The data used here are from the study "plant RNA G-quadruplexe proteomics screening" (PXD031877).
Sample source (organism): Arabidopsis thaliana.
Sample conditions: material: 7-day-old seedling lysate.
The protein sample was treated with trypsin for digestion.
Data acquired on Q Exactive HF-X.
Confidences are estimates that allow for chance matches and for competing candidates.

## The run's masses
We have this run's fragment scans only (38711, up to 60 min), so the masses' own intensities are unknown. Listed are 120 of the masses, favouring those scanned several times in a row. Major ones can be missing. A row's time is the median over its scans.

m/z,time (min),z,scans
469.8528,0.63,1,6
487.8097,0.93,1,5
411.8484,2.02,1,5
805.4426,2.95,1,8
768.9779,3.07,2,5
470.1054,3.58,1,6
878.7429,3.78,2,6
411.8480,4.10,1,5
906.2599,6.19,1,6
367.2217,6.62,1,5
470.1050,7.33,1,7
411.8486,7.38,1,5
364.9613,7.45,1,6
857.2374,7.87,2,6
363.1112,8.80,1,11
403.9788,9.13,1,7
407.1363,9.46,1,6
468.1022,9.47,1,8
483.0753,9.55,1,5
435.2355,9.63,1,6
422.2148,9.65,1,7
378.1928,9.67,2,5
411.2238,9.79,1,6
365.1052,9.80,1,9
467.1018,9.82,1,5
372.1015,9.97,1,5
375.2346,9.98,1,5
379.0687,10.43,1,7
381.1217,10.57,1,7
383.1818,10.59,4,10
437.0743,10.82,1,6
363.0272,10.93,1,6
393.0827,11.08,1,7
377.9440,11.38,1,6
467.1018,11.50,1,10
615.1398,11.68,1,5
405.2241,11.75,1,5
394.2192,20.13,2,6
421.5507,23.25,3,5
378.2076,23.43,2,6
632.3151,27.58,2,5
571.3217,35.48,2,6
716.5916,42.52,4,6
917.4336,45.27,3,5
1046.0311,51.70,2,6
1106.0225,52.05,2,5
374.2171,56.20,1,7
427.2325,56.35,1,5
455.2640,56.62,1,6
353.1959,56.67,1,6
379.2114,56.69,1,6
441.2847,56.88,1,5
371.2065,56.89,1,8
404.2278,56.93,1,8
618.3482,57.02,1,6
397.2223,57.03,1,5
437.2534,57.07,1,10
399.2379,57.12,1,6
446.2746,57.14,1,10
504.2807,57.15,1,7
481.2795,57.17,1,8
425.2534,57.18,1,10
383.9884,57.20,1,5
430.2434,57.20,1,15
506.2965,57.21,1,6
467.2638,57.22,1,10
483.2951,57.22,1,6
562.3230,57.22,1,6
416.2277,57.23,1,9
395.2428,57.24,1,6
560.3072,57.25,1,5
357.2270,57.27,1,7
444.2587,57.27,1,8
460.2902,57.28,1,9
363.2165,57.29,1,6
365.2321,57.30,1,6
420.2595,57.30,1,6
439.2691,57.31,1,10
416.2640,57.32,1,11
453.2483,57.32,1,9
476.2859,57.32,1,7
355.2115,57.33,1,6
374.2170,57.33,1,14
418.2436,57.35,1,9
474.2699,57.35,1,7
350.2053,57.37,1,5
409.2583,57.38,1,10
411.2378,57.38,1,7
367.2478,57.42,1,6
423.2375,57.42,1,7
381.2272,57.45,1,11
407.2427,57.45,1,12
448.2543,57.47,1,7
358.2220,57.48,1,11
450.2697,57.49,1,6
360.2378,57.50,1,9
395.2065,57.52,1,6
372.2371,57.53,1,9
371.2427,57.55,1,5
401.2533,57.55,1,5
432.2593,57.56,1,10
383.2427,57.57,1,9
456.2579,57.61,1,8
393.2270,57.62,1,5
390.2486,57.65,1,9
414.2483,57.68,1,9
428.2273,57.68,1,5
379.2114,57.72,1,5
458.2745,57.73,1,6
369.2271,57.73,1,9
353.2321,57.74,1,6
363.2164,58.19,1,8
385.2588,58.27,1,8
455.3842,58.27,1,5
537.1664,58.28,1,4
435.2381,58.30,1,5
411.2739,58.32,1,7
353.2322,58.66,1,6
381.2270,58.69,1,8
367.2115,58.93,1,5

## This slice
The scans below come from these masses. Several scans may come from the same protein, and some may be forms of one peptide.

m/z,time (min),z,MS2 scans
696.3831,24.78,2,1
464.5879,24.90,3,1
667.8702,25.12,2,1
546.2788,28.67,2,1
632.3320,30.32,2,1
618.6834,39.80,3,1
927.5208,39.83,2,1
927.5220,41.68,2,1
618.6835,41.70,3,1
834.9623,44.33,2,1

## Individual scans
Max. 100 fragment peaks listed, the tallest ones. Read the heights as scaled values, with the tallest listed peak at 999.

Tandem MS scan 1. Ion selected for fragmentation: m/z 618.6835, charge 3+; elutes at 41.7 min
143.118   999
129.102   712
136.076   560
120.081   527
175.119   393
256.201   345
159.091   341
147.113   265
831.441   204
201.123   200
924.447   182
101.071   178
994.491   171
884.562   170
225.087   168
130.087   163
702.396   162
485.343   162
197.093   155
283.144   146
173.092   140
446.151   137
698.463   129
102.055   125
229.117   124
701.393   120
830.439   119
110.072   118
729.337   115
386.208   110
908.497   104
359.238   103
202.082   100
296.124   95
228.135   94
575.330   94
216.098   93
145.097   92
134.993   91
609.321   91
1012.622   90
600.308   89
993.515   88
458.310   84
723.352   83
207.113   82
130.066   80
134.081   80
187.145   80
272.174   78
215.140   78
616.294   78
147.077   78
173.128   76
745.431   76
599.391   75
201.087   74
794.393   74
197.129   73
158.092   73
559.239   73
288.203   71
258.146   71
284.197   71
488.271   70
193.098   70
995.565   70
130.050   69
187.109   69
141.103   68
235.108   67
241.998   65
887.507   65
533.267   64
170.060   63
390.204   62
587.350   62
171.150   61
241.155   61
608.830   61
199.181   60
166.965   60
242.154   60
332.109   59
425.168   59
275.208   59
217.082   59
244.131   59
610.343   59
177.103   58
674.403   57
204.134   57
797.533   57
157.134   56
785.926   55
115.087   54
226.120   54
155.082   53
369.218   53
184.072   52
Fragment ions: 147.11: y1 +K, 275.21: y2 +K, 485.34: y4 +PI, 599.39: y5 +N, 698.46: y6 +V, 797.53: y7 +V, 884.56: y8 +S, 1012.62: y9 +Q, 785.93: y14 2+, 284.20: b2 +(+57.02)-II, 600.31: b5 +NSD, 729.34: b6 +E, 129.10: y1-H2O, 130.09: y1-NH3, 143.12: a1, 256.20: a2, 332.11: int SDE, 446.15: int NSDE, 101.07: imm(Q), 102.06: imm(E)
Candidate peptides:
* (+57.02)-IINSDEIQSVVNPIKK (prob. 70%)
* another sequence or form (prob. 30%)

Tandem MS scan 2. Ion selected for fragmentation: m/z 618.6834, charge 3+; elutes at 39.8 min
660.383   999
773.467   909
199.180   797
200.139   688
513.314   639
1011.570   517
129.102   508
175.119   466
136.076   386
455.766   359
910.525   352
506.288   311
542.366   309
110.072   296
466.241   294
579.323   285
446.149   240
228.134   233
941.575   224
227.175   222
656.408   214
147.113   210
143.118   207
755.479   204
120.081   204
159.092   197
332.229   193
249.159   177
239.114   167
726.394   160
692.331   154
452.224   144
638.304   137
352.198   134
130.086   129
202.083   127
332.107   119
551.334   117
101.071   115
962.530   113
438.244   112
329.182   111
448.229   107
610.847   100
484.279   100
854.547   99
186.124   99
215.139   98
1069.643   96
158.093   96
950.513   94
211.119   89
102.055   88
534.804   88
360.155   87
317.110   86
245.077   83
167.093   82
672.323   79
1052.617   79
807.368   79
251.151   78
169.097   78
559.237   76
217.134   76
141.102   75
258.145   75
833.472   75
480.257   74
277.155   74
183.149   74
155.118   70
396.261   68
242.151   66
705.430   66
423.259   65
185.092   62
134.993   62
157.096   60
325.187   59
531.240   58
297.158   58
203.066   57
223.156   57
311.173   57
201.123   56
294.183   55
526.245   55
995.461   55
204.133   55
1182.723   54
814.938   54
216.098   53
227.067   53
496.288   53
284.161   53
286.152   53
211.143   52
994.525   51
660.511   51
Fragment ions: 147.11: y1 +K, 332.23: y2 +K(+57.02), 542.37: y4 +PI, 656.41: y5 +N, 755.48: y6 +V, 854.55: y7 +V, 941.58: y8 +S, 1069.64: y9 +Q, 1182.72: y10 +I, 227.18: b2 +II, 672.32: b6, 129.10: y1-H2O, 130.09: y1-NH3, 1052.62: y9-NH3, 526.25: b5-NH3, 199.18: a2, 101.07: imm(Q), 102.06: imm(E)
Candidate peptides:
* IINSDEIQSVVNPIK(+57.02)K (prob. 75%)
* another sequence or form (prob. 25%)

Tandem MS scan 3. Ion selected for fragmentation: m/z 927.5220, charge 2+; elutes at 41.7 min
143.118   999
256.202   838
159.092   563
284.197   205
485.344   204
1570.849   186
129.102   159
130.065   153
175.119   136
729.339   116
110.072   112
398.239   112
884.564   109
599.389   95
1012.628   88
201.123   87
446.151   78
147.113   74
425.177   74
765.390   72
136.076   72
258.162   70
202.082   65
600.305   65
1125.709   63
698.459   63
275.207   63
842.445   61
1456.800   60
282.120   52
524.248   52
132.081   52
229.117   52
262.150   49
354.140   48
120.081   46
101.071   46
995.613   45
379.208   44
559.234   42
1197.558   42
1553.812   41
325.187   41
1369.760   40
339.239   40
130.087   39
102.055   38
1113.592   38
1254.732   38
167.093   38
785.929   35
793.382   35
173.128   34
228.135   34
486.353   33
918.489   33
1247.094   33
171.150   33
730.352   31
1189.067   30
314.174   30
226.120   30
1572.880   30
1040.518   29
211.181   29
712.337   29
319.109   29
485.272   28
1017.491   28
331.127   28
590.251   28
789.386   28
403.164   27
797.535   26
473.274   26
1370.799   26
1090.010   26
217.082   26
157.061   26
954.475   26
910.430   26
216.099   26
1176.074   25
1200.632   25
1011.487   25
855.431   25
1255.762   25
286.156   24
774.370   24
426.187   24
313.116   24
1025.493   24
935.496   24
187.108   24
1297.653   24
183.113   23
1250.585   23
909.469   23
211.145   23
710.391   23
Fragment ions: 147.11: y1 +K, 275.21: y2 +K, 485.34: y4 +PI, 599.39: y5 +N, 698.46: y6 +V, 797.54: y7 +V, 884.56: y8 +S, 1012.63: y9 +Q, 1125.71: y10 +I, 1254.73: y11 +E, 1369.76: y12 +D, 1456.80: y13 +S, 1570.85: y14 +N, 785.93: y14 2+, 284.20: b2 +(+57.02)-II, 398.24: b3 +N, 485.27: b4 +S, 600.31: b5 +D, 729.34: b6 +E, 129.10: y1-H2O, 130.09: y1-NH3, 1553.81: y14-NH3, 143.12: a1, 256.20: a2, 187.11: int SV, 202.08: int NS, 211.15: int PI, 216.10: int QS, 228.14: int IN, 325.19: int NPI, 339.24: int PIK, 446.15: int NSDE, 101.07: imm(Q), 102.06: imm(E)
Candidate peptides:
* (+57.02)-IINSDEIQSVVNPIKK (prob. 70%)
* another sequence or form (prob. 30%)

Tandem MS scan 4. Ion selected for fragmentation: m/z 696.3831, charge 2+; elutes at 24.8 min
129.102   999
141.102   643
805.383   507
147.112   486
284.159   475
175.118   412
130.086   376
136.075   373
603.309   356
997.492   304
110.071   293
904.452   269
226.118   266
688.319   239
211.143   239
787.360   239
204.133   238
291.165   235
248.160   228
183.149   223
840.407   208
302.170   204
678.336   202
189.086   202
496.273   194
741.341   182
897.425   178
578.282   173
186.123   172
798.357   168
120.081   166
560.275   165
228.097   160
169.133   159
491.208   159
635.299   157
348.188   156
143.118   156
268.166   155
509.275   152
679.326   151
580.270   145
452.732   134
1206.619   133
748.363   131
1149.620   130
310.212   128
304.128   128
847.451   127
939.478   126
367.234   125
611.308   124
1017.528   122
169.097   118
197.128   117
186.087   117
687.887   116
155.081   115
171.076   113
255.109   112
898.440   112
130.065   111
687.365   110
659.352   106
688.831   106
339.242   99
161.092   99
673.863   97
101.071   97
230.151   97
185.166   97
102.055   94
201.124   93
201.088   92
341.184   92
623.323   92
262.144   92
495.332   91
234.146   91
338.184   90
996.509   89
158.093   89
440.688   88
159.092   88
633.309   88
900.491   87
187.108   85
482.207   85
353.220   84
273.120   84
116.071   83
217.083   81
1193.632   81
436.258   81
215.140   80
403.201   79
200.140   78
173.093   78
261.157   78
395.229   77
Fragment ions: 147.11: y1 +K, 234.15: y2 +S, 291.17: y3 +G, 578.28: y6 +GTE, 741.34: y7 +Y, 840.41: y8 +V, 939.48: y9 +V, 1149.62: y11 +PL, 1206.62: y12 +G, 186.12: b1 +(+57.02)-K, 436.26: b8 2+, 623.32: b12 2+, 129.10: y1-H2O, 130.09: y1-NH3, 560.28: y6-H2O, 226.12: b2-NH3, 687.37: prec-H2O 2+, 102.06: imm(E), 136.08: imm(Y)
Candidate peptides:
* (+57.02)-KGPLVVYGTEGSK (prob. 50%)
* K(+57.02)GPLVVYGTEGSK (prob. 15%)
* KGPLVVYGTE(+57.02)GSK (prob. 10%)
* another sequence or form (prob. 25%)
The site of the modification is ambiguous.

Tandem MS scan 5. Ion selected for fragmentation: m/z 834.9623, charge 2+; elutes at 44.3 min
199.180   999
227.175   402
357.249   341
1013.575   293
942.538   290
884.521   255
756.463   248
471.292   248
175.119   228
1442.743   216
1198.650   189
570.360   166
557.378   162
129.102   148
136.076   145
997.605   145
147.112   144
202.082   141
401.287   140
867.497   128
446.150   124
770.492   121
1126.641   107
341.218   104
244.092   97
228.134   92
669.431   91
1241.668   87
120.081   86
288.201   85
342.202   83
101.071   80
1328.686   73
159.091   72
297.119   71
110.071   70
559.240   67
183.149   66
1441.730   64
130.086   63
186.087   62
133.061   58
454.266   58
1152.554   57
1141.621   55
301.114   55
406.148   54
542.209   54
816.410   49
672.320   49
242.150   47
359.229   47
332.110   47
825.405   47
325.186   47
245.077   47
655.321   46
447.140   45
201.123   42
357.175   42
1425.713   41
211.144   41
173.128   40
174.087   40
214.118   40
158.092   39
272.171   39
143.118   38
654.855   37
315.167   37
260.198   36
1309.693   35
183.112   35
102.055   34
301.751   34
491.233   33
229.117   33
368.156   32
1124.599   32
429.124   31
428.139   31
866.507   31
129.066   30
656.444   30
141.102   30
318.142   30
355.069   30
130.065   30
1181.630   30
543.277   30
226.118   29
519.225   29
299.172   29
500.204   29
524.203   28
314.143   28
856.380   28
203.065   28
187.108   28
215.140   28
Fragment ions: 147.11: y1 +K, 260.20: y2 +I, 357.25: y3 +P, 471.29: y4 +N, 570.36: y5 +V, 669.43: y6 +V, 756.46: y7 +S, 884.52: y8 +Q, 997.61: y9 +I, 1126.64: y10 +E, 1241.67: y11 +D, 1442.74: y13 +NS, 227.18: b2 +II, 341.22: b3 +N, 543.28: b5 +SD, 672.32: b6 +E, 129.10: y1-H2O, 130.09: y1-NH3, 454.27: y4-NH3, 866.51: y8-H2O, 867.50: y8-NH3, 1425.71: y13-NH3, 199.18: a2, 174.09: int NS-CO, 183.15: int PI-CO, 187.11: int SV, 202.08: int NS, 203.07: int SD, 211.14: int PI, 214.12: int VN, 228.13: int IN, 242.15: int IQ, 245.08: int DE, 315.17: int INS, 325.19: int NPI, 332.11: int SDE, 446.15: int NSDE, 101.07: imm(Q), 102.06: imm(E)
Candidate peptides:
* IINSDEIQSVVNPIK (prob. 99%)

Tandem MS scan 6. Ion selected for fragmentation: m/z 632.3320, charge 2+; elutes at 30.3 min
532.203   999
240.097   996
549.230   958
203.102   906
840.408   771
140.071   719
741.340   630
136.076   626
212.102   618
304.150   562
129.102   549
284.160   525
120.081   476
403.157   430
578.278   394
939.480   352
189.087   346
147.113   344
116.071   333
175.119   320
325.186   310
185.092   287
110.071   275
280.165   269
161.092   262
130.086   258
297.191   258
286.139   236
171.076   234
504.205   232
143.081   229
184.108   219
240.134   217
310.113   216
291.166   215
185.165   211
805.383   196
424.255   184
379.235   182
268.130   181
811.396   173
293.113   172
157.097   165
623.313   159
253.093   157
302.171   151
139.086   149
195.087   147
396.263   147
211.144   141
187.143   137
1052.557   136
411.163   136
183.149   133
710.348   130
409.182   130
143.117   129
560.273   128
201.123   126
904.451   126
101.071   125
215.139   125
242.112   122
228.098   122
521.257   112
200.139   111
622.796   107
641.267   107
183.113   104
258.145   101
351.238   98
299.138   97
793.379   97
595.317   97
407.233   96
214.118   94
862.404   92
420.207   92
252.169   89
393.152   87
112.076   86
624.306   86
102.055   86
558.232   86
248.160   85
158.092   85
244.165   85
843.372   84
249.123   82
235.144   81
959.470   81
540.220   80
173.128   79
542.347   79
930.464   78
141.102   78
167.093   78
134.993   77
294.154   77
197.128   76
Fragment ions: 147.11: y1 +K, 291.17: y3 +GS, 420.21: y4 +E, 521.26: y5 +T, 578.28: y6 +G, 741.34: y7 +Y, 840.41: y8 +V, 939.48: y9 +V, 1052.56: y10 +L, 212.10: b2 +(+57.02)-GP, 325.19: b3 +L, 424.26: b4 +V, 129.10: y1-H2O, 130.09: y1-NH3, 560.27: y6-H2O, 184.11: a2, 297.19: a3, 396.26: a4, 102.06: imm(E), 136.08: imm(Y)
Candidate peptides:
* (+57.02)-GPLVVYGTEGSK (prob. 65%)
* another sequence or form (prob. 35%)

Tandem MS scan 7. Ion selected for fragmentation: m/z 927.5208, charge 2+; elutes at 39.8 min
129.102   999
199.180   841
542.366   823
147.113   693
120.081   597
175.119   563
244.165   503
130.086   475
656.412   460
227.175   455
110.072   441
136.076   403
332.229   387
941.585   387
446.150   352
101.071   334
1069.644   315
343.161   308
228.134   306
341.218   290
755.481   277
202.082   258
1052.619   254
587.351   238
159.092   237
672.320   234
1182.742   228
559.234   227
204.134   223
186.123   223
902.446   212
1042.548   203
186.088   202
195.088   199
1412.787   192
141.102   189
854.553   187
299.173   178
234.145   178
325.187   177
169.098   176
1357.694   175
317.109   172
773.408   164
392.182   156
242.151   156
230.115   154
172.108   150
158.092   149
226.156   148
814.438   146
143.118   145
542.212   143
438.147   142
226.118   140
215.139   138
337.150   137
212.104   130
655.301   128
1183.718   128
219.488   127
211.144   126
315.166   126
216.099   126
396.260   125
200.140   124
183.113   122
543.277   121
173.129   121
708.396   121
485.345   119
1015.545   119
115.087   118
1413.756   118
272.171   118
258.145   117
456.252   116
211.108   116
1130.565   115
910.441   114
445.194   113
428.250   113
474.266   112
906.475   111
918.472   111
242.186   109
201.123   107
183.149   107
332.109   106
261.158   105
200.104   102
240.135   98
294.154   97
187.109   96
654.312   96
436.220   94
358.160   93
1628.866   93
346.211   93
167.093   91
Against scan 5, the neutral mass is about 185.12 Da heavier. Shared peaks include scan 5's b2, b3, b5, b6 and y1. Moved by the same mass: that scan's y3 to 542.37 (y4 here), y4 to 656.41 (y5 here), y5 to 755.48 (y6 here), y6 to 854.55 (y7 here), y7 to 941.59 (y8 here).
Fragment ions: 147.11: y1 +K, 332.23: y2 +K(+57.02), 542.37: y4 +PI, 656.41: y5 +N, 755.48: y6 +V, 854.55: y7 +V, 941.59: y8 +S, 1069.64: y9 +Q, 814.44: y14 2+, 227.18: b2 +II, 341.22: b3 +N, 428.25: b4 +S, 543.28: b5 +D, 672.32: b6 +E, 129.10: y1-H2O, 130.09: y1-NH3, 1052.62: y9-NH3, 654.31: b6-H2O, 655.30: b6-NH3, 199.18: a2, 315.17: int INS, 317.11: int NSD, 325.19: int NPI, 332.11: int SDE, 358.16: int DEI, 396.26: int PIK(+57.02), 445.19: int SDEI, 446.15: int NSDE, 101.07: imm(Q)
Candidate peptides:
* IINSDEIQSVVNPIK(+57.02)K (prob. 70%)
* IINSDEIQSVVNPIKK(+57.02) (prob. 5%)
* another sequence or form (prob. 25%)
The site of the modification is ambiguous.

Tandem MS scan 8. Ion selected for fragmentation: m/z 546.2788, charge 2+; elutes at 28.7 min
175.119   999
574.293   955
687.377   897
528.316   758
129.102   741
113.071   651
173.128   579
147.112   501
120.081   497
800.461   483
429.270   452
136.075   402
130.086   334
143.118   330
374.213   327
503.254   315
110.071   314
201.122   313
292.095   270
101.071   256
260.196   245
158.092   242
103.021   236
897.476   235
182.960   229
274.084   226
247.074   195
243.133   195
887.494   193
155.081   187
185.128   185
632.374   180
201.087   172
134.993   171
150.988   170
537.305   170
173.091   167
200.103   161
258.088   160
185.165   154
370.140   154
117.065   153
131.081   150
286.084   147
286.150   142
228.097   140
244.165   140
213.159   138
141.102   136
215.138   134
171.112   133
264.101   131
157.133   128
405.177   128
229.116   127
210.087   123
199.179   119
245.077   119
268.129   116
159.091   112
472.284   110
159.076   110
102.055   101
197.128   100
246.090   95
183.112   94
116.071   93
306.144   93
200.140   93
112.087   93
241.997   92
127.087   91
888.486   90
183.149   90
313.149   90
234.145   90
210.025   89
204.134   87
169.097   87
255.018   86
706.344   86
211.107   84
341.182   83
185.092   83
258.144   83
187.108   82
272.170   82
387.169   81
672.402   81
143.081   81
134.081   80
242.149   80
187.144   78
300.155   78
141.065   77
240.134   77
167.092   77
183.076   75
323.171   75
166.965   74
Fragment ions: 175.12: y1 +R, 374.21: y3 +AQ, 503.25: y4 +E, 574.29: y5 +A, 687.38: y6 +L, 800.46: y7 +L, 887.49: y8 +S, 292.10: b2 +(+57.02)-M(+15.99)S, 405.18: b3 +L, 158.09: y1-NH3, 286.15: y2-NH3, 228.10: b2-CH4SO, 274.08: b2-H2O, 341.18: b3-CH4SO, 387.17: b3-H2O, 264.10: a2, 101.07: imm(Q), 102.06: imm(E), 112.09: imm(R-NH3)
Candidate peptides:
* (+57.02)-M(+15.99)SLLAEAQR (prob. 90%)

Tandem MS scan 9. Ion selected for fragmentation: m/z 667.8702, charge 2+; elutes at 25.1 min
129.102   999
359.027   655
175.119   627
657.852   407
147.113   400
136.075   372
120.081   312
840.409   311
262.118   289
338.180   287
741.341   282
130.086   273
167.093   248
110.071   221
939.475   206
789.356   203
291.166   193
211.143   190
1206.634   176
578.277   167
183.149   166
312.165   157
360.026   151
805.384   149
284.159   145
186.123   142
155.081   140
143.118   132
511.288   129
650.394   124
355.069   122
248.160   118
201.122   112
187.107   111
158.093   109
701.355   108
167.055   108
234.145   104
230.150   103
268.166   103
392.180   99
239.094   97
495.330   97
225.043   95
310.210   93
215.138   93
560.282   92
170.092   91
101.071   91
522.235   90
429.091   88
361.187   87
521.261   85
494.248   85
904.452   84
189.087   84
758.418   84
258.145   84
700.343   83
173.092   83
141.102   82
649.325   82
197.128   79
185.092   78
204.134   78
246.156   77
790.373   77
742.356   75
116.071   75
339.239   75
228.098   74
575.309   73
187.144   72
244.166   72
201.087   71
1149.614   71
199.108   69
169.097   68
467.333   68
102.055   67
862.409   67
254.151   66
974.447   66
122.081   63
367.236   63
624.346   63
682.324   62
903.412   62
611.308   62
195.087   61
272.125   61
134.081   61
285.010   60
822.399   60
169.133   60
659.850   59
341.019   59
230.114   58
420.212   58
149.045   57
Fragment ions: 147.11: y1 +K, 234.15: y2 +S, 291.17: y3 +G, 420.21: y4 +E, 521.26: y5 +T, 578.28: y6 +G, 741.34: y7 +Y, 840.41: y8 +V, 939.48: y9 +V, 1149.61: y11 +PL, 575.31: y11 2+, 1206.63: y12 +G, 186.12: b2 +KG, 495.33: b5 +PLV, 129.10: y1-H2O, 130.09: y1-NH3, 822.40: y8-H2O, 169.10: b2-NH3, 467.33: a5, 268.17: int GPL, 310.21: int PLV, 367.24: int GPLV, 102.06: imm(E), 136.08: imm(Y)
Candidate peptides:
* KGPLVVYGTEGSK (prob. 99%)

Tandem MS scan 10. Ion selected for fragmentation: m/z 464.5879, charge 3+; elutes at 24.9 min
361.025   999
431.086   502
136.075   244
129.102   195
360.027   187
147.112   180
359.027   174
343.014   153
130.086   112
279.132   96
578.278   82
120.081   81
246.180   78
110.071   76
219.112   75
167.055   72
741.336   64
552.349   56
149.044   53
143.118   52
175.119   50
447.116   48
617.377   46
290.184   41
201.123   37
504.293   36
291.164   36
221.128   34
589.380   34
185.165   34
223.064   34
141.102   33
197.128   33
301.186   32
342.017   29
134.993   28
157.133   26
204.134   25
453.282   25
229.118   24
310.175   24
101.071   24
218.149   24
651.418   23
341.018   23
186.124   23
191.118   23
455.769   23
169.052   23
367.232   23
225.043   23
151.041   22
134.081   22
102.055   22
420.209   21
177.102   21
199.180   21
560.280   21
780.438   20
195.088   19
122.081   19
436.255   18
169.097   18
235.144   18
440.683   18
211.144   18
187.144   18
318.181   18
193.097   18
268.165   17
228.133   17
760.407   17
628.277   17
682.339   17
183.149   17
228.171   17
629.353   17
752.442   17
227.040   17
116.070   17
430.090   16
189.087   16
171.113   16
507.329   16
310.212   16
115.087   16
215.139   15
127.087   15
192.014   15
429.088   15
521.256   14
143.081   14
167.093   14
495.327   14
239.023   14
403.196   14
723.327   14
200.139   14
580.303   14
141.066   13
Fragment ions: 147.11: y1 +K, 291.16: y3 +GS, 420.21: y4 +E, 521.26: y5 +T, 578.28: y6 +G, 741.34: y7 +Y, 186.12: b1 +(+57.02)-K, 453.28: b4 +GPL, 552.35: b5 +V, 651.42: b6 +V, 436.26: b8 2+ +YG, 129.10: y1-H2O, 130.09: y1-NH3, 723.33: y7-H2O, 268.17: b5-NH3 2+, 102.06: imm(E), 136.08: imm(Y)
Candidate peptides:
* (+57.02)-KGPLVVYGTEGSK (prob. 25%)
* K(+57.02)GPLVVYGTEGSK (prob. 15%)
* another sequence or form (prob. 60%)
The site of the modification is ambiguous.

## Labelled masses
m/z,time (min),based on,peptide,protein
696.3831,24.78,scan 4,(+57.02)-KGPLVVYGTEGSK (uncertain),"RPL4A, if the peptide is right"
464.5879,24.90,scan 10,(+57.02)-KGPLVVYGTEGSK (only a guess),"RPL4A, if the peptide is right"
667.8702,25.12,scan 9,KGPLVVYGTEGSK,RPL4A
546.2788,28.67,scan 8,(+57.02)-M(+15.99)SLLAEAQR,RPL4A
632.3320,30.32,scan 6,(+57.02)-GPLVVYGTEGSK (uncertain),"RPL4A, if the peptide is right"
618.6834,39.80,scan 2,IINSDEIQSVVNPIK(+57.02)K (uncertain),"RPL4A, if the peptide is right"
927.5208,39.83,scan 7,IINSDEIQSVVNPIK(+57.02)K (uncertain),"RPL4A, if the peptide is right"
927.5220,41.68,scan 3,(+57.02)-IINSDEIQSVVNPIKK (uncertain),"RPL4A, if the peptide is right"
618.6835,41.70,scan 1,(+57.02)-IINSDEIQSVVNPIKK (uncertain),"RPL4A, if the peptide is right"
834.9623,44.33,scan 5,IINSDEIQSVVNPIK,RPL4A

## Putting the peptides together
- Scans 5, 8 and 9: 3 peptides of Large ribosomal subunit protein uL4z (RPL4A, Q9SF40). These scans cover residues 210-222, 298-312 and 344-352 of its 406 residues. Scans 1, 2, 3, 4, 6, 7 and 10 may belong here too.